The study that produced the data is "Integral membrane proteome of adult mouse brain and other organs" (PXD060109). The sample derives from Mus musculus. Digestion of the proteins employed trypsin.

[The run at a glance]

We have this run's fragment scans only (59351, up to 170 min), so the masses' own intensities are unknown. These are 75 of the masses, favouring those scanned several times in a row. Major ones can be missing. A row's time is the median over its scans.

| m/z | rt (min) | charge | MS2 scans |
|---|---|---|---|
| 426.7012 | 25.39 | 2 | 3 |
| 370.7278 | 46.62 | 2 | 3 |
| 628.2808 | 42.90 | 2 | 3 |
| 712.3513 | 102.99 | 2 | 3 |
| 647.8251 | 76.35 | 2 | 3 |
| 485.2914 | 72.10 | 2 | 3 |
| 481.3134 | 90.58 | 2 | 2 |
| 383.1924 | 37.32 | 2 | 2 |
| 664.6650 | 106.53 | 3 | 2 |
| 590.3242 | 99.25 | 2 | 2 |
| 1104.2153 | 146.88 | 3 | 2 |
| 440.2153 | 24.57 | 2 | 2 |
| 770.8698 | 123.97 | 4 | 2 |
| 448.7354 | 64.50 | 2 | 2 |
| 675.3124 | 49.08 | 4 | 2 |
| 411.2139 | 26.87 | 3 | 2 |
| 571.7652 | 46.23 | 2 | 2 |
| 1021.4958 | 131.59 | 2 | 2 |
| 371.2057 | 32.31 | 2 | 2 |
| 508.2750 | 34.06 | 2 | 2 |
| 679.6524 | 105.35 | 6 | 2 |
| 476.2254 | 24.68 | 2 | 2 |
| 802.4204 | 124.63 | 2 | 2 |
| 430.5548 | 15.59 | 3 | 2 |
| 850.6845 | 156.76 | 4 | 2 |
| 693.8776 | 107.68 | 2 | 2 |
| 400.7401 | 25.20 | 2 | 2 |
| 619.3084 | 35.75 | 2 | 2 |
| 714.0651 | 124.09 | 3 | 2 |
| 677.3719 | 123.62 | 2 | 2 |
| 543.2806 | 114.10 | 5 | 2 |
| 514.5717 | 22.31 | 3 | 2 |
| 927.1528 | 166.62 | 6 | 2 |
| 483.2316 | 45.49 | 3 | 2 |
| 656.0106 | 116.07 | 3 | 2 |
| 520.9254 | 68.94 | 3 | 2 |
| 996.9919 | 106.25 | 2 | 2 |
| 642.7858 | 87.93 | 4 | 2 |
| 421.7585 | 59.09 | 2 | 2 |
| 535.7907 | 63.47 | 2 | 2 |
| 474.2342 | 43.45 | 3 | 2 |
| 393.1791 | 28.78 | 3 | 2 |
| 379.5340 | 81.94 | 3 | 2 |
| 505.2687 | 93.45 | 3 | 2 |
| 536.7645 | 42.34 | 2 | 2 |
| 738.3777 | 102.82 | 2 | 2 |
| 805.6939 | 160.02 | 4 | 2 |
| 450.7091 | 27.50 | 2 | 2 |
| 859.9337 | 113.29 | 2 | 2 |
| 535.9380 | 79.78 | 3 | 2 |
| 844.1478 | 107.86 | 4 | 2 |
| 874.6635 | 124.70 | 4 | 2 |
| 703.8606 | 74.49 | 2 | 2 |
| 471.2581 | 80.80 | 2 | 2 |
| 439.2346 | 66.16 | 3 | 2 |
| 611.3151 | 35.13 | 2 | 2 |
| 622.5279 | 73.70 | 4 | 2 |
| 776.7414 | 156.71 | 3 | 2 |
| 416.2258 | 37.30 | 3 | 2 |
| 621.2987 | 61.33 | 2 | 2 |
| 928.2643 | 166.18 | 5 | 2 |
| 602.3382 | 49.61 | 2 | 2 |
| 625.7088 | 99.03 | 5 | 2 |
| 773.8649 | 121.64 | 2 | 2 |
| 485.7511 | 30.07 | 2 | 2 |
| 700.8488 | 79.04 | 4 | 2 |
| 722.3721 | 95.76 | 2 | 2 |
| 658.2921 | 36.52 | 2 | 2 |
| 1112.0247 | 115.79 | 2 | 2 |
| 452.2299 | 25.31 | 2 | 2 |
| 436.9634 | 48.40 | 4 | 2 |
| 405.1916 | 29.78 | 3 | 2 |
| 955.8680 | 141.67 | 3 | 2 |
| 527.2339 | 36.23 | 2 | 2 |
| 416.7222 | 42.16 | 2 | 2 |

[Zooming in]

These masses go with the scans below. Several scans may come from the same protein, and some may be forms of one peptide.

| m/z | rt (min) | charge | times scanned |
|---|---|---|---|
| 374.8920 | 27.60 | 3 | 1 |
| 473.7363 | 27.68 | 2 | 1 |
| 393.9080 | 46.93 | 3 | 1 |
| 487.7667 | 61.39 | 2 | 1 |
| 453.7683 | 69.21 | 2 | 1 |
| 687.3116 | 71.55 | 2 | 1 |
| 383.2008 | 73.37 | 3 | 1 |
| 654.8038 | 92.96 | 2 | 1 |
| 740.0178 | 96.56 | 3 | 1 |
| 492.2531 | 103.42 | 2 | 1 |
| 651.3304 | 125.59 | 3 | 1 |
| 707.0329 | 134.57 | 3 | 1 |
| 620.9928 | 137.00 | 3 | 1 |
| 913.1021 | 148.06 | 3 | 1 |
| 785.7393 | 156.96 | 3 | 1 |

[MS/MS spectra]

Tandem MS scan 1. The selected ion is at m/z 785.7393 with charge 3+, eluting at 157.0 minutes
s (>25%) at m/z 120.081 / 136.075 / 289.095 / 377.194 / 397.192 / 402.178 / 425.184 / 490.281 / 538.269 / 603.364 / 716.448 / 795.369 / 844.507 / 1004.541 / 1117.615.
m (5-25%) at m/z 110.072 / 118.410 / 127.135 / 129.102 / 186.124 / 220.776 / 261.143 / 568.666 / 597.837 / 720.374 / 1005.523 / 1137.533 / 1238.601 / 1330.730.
Ion assignments: {"internal C[+57.0215]Q": 289.095, "y3": 377.194, "a4": 397.192, "internal IC[+57.0215]Q": 402.178, "b4": 425.184, "y4": 490.281, "b5": 538.269, "y5": 603.364, "y6": 716.448, "b7": 795.369, "y7": 844.507, "y8": 1004.541, "y9": 1117.615, "y11": 1330.730}
Likeliest peptide: C[+39.9949]PALLQEMVNVIC[+57.0215]QLIIMAR, favoured
From: Translocation protein SEC63 homolog (Sec63, Q8VHE0), if the peptide is right

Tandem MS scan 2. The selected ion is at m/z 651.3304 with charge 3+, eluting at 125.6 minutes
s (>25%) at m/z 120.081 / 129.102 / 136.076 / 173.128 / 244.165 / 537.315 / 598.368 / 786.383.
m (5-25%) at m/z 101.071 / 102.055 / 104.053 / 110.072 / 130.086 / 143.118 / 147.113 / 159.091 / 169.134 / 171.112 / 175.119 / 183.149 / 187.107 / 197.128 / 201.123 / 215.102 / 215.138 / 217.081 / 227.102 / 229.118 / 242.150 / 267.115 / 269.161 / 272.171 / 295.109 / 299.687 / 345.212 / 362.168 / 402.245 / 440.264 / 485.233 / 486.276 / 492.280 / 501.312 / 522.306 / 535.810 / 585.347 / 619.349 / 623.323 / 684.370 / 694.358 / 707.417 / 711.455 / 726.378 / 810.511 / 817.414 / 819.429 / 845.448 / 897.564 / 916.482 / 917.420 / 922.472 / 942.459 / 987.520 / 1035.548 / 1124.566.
Ion assignments: {"immonium M": 104.053, "immonium H": 110.072, "immonium F": 120.081, "y1-H2O": 129.102, "y1-NH3": 130.086, "immonium Y": 136.076, "a2": 143.118, "y1": 147.113, "b2": 171.112, "y2": 244.165, "y3": 345.212, "y4": 492.280, "b5": 522.306, "y5": 623.323, "y6": 786.383, "y7": 917.420, "b10": 922.472, "b11": 1035.548}
Likeliest peptide: GLTLHGATNGLMYMFTPK, secure
From: Sodium- and chloride-dependent transporter XTRP3A (Slc6a20a, Q8VDB9)

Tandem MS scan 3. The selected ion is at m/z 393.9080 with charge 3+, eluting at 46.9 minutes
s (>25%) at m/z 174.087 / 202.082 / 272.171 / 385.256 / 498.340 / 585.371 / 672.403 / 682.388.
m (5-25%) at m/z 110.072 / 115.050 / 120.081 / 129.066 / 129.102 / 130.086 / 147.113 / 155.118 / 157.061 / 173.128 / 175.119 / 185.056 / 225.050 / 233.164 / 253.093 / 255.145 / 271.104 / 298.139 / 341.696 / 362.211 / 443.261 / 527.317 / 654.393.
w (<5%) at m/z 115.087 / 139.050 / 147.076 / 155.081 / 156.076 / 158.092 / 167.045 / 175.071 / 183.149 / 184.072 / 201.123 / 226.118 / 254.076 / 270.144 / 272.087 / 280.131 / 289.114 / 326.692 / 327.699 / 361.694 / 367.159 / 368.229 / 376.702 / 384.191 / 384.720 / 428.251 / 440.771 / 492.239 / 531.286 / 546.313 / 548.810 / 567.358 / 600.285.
Ion assignments: {"y1-H2O": 129.102, "y1-NH3": 130.086, "y1": 147.113, "y2-NH3": 201.123, "y7-NH3 2+": 368.229, "b4": 428.251, "y4": 443.261, "b5": 527.317}
Likeliest peptide: KPTTVPLPQAK, probable
From: Translocation protein SEC63 homolog (Sec63, Q8VHE0)

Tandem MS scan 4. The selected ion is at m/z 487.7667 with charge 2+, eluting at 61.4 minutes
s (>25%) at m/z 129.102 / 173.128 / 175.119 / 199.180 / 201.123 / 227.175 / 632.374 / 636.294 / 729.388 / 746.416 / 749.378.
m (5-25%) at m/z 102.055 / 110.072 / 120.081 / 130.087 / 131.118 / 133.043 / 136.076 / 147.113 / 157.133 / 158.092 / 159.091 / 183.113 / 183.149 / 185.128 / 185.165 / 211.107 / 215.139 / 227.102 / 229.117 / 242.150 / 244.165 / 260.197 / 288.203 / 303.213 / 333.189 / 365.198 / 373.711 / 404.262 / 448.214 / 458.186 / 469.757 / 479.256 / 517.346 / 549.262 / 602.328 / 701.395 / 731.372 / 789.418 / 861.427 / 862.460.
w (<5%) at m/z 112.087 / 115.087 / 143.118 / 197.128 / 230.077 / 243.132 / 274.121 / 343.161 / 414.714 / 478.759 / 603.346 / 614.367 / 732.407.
Ion assignments: {"immonium R-NH3": 112.087, "y1-NH3": 158.092, "y1": 175.119, "a2": 201.123, "b2-H2O": 211.107, "b2": 229.117, "y2": 303.213, "b3": 343.161, "y6-NH3 2+": 365.198, "y6 2+": 373.711, "y3": 404.262, "b4": 458.186, "p-H2O 2+": 478.759, "p-NH3 2+": 479.256, "y4": 517.346, "y5-H2O": 614.367, "y5": 632.374, "y6-NH3": 729.388, "y6": 746.416}
Likeliest peptide: [+27.9949]-SLNDITKR, favoured / S[+27.9949]LNDITKR, outside chance
From: ATP synthase peripheral stalk subunit OSCP, mitochondrial (Atp5po, Q9DB20)

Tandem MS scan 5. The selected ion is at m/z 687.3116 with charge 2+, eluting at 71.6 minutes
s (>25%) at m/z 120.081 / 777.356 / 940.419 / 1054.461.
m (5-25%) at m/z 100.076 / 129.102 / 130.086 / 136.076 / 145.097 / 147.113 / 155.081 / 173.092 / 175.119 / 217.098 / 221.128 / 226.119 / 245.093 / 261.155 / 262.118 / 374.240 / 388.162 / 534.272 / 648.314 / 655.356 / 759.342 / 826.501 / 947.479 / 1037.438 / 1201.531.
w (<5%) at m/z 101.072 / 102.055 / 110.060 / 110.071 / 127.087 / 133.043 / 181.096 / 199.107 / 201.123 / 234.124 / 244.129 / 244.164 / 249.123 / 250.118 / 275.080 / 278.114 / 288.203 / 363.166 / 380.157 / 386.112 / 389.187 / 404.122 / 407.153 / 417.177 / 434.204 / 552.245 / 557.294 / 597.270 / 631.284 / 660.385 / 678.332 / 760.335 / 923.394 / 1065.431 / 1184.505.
Ion assignments: {"immonium E": 102.055, "immonium F": 120.081, "y1-H2O": 129.102, "y1-NH3": 130.086, "immonium C(cam)": 133.043, "immonium Y": 136.076, "a2": 145.097, "y1": 147.113, "b2-H2O": 155.081, "b2": 173.092, "internal TF-CO": 221.128, "internal FN-CO": 234.124, "y2-NH3": 244.129, "internal TF": 249.123, "internal NY-CO": 250.118, "y2": 261.155, "internal FN": 262.118, "internal NC[+57.0215]": 275.080, "internal NY": 278.114, "internal TFN": 363.166, "y3": 374.240, "internal ENC[+57.0215]-H2O": 386.112, "internal NC[+57.0215]L": 388.162, "internal ENC[+57.0215]": 404.122, "internal NYE": 407.153, "b4-NH3": 417.177, "b4": 434.204, "y4": 534.272, "b5": 597.270, "y5-NH3": 631.284, "y5": 648.314, "y6-H2O": 759.342, "y6-NH3": 760.335, "y6": 777.356, "y7-NH3": 923.394, "y7": 940.419, "y8-NH3": 1037.438, "y8": 1054.461, "y9-NH3": 1184.505, "y9": 1201.531}
Likeliest peptide: ATFNYENC[+57.0215]LNK, secure
From: Sodium- and chloride-dependent transporter XTRP3A (Slc6a20a, Q8VDB9) (or a close relative)

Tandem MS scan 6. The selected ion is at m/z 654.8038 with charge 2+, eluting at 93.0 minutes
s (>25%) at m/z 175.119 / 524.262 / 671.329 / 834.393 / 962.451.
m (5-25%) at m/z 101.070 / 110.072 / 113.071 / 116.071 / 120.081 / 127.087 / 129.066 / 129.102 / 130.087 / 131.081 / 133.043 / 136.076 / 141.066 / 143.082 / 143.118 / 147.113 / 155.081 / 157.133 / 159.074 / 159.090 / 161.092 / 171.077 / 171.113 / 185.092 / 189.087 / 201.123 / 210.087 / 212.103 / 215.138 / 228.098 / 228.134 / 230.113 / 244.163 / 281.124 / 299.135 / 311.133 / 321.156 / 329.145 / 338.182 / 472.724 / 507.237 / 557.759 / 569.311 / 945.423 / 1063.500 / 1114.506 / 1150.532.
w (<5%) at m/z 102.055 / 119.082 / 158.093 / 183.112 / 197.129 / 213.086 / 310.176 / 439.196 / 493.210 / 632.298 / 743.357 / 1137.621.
Ion assignments: {"immonium Q": 101.070, "immonium F": 120.081, "a2": 131.081, "immonium Y": 136.076, "b2-H2O": 141.066, "y1-NH3": 158.093, "b2": 159.074, "immonium W": 159.090, "internal ST-CO": 161.092, "internal ST-H2O": 171.077, "y1": 175.119, "internal ST": 189.087, "internal TQ-H2O": 212.103, "b3-H2O": 228.098, "internal TQ": 230.113, "y2-NH3": 321.156, "b4-H2O": 329.145, "y2": 338.182, "internal QYF": 439.196, "y3-NH3": 507.237, "y3": 524.262, "y4": 671.329, "y5": 834.393, "y6-NH3": 945.423, "y6": 962.451, "y7": 1063.500, "y8": 1150.532}
Likeliest peptide: ASSTQYFWYR, secure
From: Sodium- and chloride-dependent transporter XTRP3A (Slc6a20a, Q8VDB9) (or a close relative)

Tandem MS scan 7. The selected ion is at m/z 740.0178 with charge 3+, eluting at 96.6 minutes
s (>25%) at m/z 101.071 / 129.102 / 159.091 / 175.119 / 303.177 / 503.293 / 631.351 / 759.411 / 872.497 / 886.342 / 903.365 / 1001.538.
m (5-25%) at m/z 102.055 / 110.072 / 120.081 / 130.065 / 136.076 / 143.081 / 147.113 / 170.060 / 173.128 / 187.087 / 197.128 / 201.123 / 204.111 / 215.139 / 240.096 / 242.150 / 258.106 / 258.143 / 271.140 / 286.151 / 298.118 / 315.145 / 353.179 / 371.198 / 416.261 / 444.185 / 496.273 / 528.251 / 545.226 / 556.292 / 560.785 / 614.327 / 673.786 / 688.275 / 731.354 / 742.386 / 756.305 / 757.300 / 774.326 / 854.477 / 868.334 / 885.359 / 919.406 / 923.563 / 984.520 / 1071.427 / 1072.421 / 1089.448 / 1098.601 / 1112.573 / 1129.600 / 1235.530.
Ion assignments: {"a1": 101.071, "immonium E": 102.055, "immonium W": 159.091, "internal SI-CO": 173.128, "y1": 175.119, "internal SI": 201.123, "internal QE-H2O": 240.096, "internal LQ": 242.150, "internal QE": 258.106, "y2-NH3": 286.151, "y2": 303.177, "internal WQ": 315.145, "y3": 416.261, "internal EWQ": 444.185, "y4": 503.293, "b9 2+": 545.226, "y9-H2O 2+": 556.292, "y5-NH3": 614.327, "y5": 631.351, "y6-NH3": 742.386, "b7-NH3": 757.300, "y6": 759.411, "b7": 774.326, "y7-H2O": 854.477, "y7": 872.497, "b8-H2O": 885.359, "b8-NH3": 886.342, "b8": 903.365, "y8": 1001.538, "b9-NH3": 1072.421, "b9": 1089.448, "y9-NH3": 1112.573, "y9": 1129.600}
Likeliest peptide: QSKDDEAEWQELQQSIQR, secure
From: Translocation protein SEC63 homolog (Sec63, Q8VHE0)

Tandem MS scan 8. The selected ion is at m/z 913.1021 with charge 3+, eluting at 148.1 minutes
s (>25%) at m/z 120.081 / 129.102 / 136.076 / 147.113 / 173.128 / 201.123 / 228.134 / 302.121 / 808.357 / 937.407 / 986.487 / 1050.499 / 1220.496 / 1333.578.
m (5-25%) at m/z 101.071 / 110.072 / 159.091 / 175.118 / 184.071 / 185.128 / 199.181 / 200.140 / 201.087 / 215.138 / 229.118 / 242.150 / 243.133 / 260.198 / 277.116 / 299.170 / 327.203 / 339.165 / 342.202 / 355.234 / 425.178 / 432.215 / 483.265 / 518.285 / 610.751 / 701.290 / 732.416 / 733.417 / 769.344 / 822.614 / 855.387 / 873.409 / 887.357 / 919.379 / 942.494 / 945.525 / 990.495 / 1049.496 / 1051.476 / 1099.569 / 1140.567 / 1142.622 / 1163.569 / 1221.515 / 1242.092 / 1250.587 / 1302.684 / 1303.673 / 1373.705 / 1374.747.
Ion assignments: {"immonium Q": 101.071, "immonium H": 110.072, "immonium F": 120.081, "immonium W": 159.091, "y1": 175.118, "internal DLL": 342.202, "internal LLQ": 355.234, "b4": 425.178, "y3": 432.215, "b10 2+": 610.751, "b6": 701.290, "y6": 808.357, "b7": 887.357, "y7-H2O": 919.379, "y7": 937.407, "y8-CH4SO": 986.487, "y8": 1050.499, "y9-CH4SO": 1099.569, "y9": 1163.569, "b10": 1220.496, "b11": 1333.578}
Likeliest peptide: DTHAFEWFADLLQLLETQM[+15.9949]QER, secure
From: NADPH oxidase 2 (Cybb, Q61093)

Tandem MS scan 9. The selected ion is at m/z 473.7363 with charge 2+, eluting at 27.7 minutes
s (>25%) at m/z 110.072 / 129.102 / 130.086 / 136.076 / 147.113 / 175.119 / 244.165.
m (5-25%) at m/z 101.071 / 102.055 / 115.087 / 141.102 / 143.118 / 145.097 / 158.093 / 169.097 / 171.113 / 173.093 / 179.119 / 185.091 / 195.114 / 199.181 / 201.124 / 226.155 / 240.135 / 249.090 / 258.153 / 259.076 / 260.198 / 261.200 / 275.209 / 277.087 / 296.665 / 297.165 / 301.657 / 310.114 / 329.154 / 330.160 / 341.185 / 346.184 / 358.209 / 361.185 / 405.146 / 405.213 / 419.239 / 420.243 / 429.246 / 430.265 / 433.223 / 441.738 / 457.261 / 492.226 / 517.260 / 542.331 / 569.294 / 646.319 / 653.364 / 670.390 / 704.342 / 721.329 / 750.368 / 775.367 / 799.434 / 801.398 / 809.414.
Ion assignments: {"immonium Q": 101.071, "immonium E": 102.055, "y1-H2O": 129.102, "y1-NH3": 130.086, "y1": 147.113, "y2-H2O": 226.155, "y2": 244.165, "a2": 249.090, "b2-H2O": 259.076, "b2": 277.087, "y3-NH3": 341.185, "y3": 358.209, "b3": 405.146, "y4": 429.246, "p-CH4SO 2+": 441.738, "y5": 542.331, "y6-NH3": 653.364, "y6": 670.390, "y7": 799.434}
Likeliest peptide: M[+15.9949]EQLANPK, secure
From: Sodium- and chloride-dependent transporter XTRP3A (Slc6a20a, Q8VDB9)

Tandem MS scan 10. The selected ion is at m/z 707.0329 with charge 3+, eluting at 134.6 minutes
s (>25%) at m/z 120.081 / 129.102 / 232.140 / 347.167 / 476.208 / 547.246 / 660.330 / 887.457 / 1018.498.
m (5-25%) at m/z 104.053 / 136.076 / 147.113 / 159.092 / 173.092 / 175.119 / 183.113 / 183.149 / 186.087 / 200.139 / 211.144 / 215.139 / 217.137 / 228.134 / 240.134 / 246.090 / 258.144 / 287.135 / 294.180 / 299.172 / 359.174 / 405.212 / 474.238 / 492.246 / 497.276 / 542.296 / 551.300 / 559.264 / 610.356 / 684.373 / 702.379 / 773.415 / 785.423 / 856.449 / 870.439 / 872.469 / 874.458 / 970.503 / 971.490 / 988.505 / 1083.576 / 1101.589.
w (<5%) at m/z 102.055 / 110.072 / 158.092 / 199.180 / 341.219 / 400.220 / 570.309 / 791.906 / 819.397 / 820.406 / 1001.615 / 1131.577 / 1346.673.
Ion assignments: {"a1": 102.055, "immonium M": 104.053, "immonium F": 120.081, "y1-NH3": 158.092, "internal TA": 173.092, "y1": 175.119, "internal PL-CO": 183.149, "internal AN": 186.087, "internal NL-CO": 200.139, "internal PL": 211.144, "internal LT": 215.139, "internal NL": 228.134, "y2": 232.140, "b2-H2O": 240.134, "internal MN": 246.090, "b2": 258.144, "internal TAN": 287.135, "internal ANL": 299.172, "internal NLL": 341.219, "y3": 347.167, "internal NLM": 359.174, "internal LTAN": 400.220, "b3": 405.212, "b4-H2O": 474.238, "y4": 476.208, "b4": 492.246, "b10-H2O 2+": 542.296, "y5": 547.246, "b10 2+": 551.300, "internal PLTANL": 610.356, "y6": 660.330, "b6-H2O": 684.373, "b6": 702.379, "y7": 773.415, "b7-H2O": 785.423, "b8-H2O": 856.449, "b8": 874.458, "y8": 887.457, "b9-H2O": 970.503, "b9-NH3": 971.490, "b9": 988.505, "y9": 1018.498, "b10-H2O": 1083.576, "b10": 1101.589, "y10": 1131.577, "b12": 1346.673}
Likeliest peptide: EKFSPLTANLMNLLAEN[+0.9840]GR, secure
From: ATP synthase peripheral stalk subunit OSCP, mitochondrial (Atp5po, Q9DB20)

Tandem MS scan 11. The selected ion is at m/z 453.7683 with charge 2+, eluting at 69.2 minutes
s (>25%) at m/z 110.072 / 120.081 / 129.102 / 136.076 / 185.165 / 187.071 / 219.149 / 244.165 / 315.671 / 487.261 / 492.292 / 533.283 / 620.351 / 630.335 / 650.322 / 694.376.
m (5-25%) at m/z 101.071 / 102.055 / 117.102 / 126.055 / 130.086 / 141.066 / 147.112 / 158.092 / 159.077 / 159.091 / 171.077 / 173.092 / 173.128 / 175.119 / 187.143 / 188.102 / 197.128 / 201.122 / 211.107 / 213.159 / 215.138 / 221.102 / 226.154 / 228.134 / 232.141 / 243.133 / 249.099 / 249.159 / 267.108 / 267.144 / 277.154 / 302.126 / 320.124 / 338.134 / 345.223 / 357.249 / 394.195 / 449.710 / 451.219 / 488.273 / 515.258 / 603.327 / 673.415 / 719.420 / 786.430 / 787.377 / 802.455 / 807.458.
Ion assignments: {"y1-H2O": 129.102, "y1-NH3": 130.086, "immonium Y": 136.076, "y1": 147.112, "a2": 185.165, "b2": 213.159, "y2-H2O": 226.154, "y2": 244.165, "internal SSY-H2O": 320.124, "internal SSY": 338.134, "y3": 357.249, "internal ISSY": 451.219, "y6": 694.376, "y7": 807.458}
Likeliest peptide: VISSYLPK, secure
From: Sodium- and chloride-dependent transporter XTRP3A (Slc6a20a, Q8VDB9)
Probable co-eluting peptide: GEVQFLGR [z=2] - y1 175.119, b2 187.071, y2 232.141, y3 345.223, y4 492.292, y5 620.351, y6 719.420

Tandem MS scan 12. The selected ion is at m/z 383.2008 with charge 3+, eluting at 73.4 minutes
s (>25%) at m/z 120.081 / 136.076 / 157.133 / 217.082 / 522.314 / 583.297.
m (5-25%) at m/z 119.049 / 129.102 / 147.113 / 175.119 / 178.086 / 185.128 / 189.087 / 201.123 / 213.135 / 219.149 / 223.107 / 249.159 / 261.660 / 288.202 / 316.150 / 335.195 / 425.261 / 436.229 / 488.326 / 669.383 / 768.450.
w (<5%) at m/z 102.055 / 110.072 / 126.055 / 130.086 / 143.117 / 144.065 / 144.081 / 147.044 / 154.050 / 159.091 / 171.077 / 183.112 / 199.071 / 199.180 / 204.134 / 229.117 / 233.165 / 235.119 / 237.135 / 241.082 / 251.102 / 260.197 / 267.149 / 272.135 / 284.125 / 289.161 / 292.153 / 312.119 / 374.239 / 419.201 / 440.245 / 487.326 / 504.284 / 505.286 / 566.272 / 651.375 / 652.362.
Ion assignments: {"immonium E": 102.055, "immonium H": 110.072, "immonium F": 120.081, "immonium Y": 136.076, "y1": 175.119, "internal SE-CO": 189.087, "internal SE-H2O": 199.071, "internal EV-CO": 201.123, "y3 2+": 213.135, "internal SE": 217.082, "a2": 223.107, "internal EV": 229.117, "internal PH": 235.119, "b2": 251.102, "y4 2+": 261.660, "y2": 288.202, "internal SEV": 316.150, "y5 2+": 335.195, "y3": 425.261, "y7-H2O 2+": 440.245, "y4-NH3": 505.286, "y4": 522.314, "y5-NH3": 652.362, "y5": 669.383, "y6": 768.450}
Likeliest peptide: YSEVFPHIR, secure
From: Sodium- and chloride-dependent transporter XTRP3A (Slc6a20a, Q8VDB9) (or a close relative)

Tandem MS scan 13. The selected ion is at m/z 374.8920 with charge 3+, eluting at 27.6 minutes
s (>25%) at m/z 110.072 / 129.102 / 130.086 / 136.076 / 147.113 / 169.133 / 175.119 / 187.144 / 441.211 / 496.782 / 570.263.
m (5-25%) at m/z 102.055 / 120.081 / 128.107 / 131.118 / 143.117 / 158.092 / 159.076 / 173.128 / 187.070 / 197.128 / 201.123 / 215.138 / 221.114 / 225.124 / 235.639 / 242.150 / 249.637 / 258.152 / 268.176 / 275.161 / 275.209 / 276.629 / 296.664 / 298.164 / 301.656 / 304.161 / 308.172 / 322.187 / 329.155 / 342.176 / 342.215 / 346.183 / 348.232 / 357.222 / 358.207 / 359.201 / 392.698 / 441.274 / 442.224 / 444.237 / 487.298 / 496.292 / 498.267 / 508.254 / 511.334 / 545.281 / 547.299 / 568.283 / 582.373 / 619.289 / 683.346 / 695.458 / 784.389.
Ion assignments: {"immonium E": 102.055, "immonium H": 110.072, "y1-H2O": 129.102, "y1-NH3": 130.086, "y1": 147.113, "b2-NH3": 225.124, "b2": 242.150, "y2": 275.209, "internal AHV": 308.172, "internal IAH": 322.187, "y6 2+": 348.232, "y9-H2O 2+": 496.292, "y9-NH3 2+": 496.782, "y4": 511.334, "y5": 582.373, "y6": 695.458}
Likeliest peptide: LQGEIAHVKK, probable
From: Keratin, type II cytoskeletal 2 epidermal (KRT2, P35908, Homo sapiens) (or a close relative), a common contaminant

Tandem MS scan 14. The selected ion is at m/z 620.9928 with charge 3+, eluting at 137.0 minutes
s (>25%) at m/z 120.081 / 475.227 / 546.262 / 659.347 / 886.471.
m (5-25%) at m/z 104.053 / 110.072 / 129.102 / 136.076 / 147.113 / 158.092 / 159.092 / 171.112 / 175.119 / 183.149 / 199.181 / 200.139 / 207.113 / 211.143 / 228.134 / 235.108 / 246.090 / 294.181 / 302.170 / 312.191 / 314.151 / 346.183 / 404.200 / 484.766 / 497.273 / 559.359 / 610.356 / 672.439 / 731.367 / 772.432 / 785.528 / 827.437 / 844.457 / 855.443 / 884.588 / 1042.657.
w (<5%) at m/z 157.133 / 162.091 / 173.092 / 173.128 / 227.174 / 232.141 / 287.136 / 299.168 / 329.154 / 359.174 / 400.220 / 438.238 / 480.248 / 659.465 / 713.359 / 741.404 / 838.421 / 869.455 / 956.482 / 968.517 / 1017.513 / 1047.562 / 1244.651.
Ion assignments: {"immonium M": 104.053, "immonium F": 120.081, "y1-NH3": 158.092, "internal TA": 173.092, "y1": 175.119, "internal PL-CO": 183.149, "internal LL-CO": 199.181, "internal NL-CO": 200.139, "a2": 207.113, "internal PL": 211.143, "internal LL": 227.174, "internal NL": 228.134, "y2": 232.141, "b2": 235.108, "internal MN": 246.090, "internal TAN": 287.136, "internal PLT-H2O": 294.181, "internal PLT": 312.191, "b3-H2O": 314.151, "y3-NH3": 329.154, "y3": 346.183, "internal NLM": 359.174, "internal LTAN": 400.220, "y4": 475.227, "internal PLTAN": 497.273, "y5": 546.262, "internal PLTANL": 610.356, "y6": 659.347, "b7-H2O": 713.359, "b7": 731.367, "y7": 772.432, "b8-NH3": 827.437, "b8": 844.457, "y8-NH3": 869.455, "y8": 886.471, "y9": 1017.513, "y11": 1244.651}
Likeliest peptide: FSPLTANLMNLLAENGR, secure
From: ATP synthase peripheral stalk subunit OSCP, mitochondrial (Atp5po, Q9DB20)

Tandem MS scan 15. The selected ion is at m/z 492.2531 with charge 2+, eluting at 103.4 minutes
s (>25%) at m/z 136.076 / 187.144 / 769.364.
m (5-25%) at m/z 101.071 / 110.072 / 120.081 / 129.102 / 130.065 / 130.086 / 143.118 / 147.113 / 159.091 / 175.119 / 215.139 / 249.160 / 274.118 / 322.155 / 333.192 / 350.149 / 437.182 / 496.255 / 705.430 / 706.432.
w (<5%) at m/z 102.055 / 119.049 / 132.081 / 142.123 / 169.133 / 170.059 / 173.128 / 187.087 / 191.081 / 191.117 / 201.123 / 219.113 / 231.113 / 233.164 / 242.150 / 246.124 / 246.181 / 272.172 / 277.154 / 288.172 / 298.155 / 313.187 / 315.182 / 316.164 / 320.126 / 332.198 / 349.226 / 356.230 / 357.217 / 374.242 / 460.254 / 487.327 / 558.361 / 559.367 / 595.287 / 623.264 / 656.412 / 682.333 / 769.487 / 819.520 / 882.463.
Ion assignments: {"y1-H2O": 129.102, "y1-NH3": 130.086, "immonium Y": 136.076, "y1": 147.113, "immonium W": 159.091, "internal LS-CO": 173.128, "a2": 187.144, "internal LS": 201.123, "b2": 215.139, "internal SW-CO": 246.124, "internal SW": 274.118, "y2-H2O": 315.182, "y2-NH3": 316.164, "internal WY-CO": 322.155, "y2": 333.192, "internal WY": 350.149, "internal SWY": 437.182, "y3": 496.255, "internal SWYW": 623.264, "y4": 682.333, "y5": 769.364}
Likeliest peptide: TLSWYWK, secure
From: Sodium- and chloride-dependent transporter XTRP3A (Slc6a20a, Q8VDB9) (or a close relative)
Probable co-eluting peptide: YLFALQVK [z=2] - y2 246.181, b2 277.154, y3 374.242, y4 487.327, y5 558.361, y6 705.430

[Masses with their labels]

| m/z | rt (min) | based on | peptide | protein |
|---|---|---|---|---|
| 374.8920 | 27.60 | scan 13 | LQGEIAHVKK | KRT2 of Homo sapiens (or a close relative), a contaminant |
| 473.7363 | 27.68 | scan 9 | M[+15.9949]EQLANPK | Slc6a20a |
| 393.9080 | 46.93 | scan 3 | KPTTVPLPQAK | Sec63 |
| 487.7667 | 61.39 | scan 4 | [+27.9949]-SLNDITKR (site uncertain) | Atp5po |
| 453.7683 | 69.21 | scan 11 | VISSYLPK | Slc6a20a |
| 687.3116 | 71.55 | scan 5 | ATFNYENC[+57.0215]LNK | Slc6a20a (or a close relative) |
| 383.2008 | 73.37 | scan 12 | YSEVFPHIR | Slc6a20a (or a close relative) |
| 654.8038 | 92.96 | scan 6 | ASSTQYFWYR | Slc6a20a (or a close relative) |
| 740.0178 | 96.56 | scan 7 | QSKDDEAEWQELQQSIQR | Sec63 |
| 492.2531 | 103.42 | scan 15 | TLSWYWK | Slc6a20a (or a close relative) |
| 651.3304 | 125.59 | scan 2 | GLTLHGATNGLMYMFTPK | Slc6a20a |
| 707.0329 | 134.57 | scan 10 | EKFSPLTANLMNLLAEN[+0.9840]GR | Atp5po |
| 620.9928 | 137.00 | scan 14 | FSPLTANLMNLLAENGR | Atp5po |
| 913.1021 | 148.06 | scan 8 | DTHAFEWFADLLQLLETQM[+15.9949]QER | Cybb |
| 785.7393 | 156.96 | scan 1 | C[+39.9949]PALLQEMVNVIC[+57.0215]QLIIMAR (uncertain) | Sec63, if the peptide is right |

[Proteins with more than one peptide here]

- Scans 2, 5, 6, 9, 11, 12 and 15: 7 peptides of Sodium- and chloride-dependent transporter XTRP3A (Slc6a20a, Q8VDB9). These scans cover residues 142-151, 214-239, 302-312, 348-356, 423-430 and 500-506 of its 592 residues. 4 of the peptides could also come from a close relative.
- Scans 3 and 7: 2 peptides of Translocation protein SEC63 homolog (Sec63, Q8VHE0). These scans cover residues 535-545 and 605-622 of its 760 residues. Scan 1 may belong here too.
- Scans 4, 10 and 14: 3 peptides of ATP synthase peripheral stalk subunit OSCP, mitochondrial (Atp5po, Q9DB20). These scans cover residues 91-117 of its 213 residues.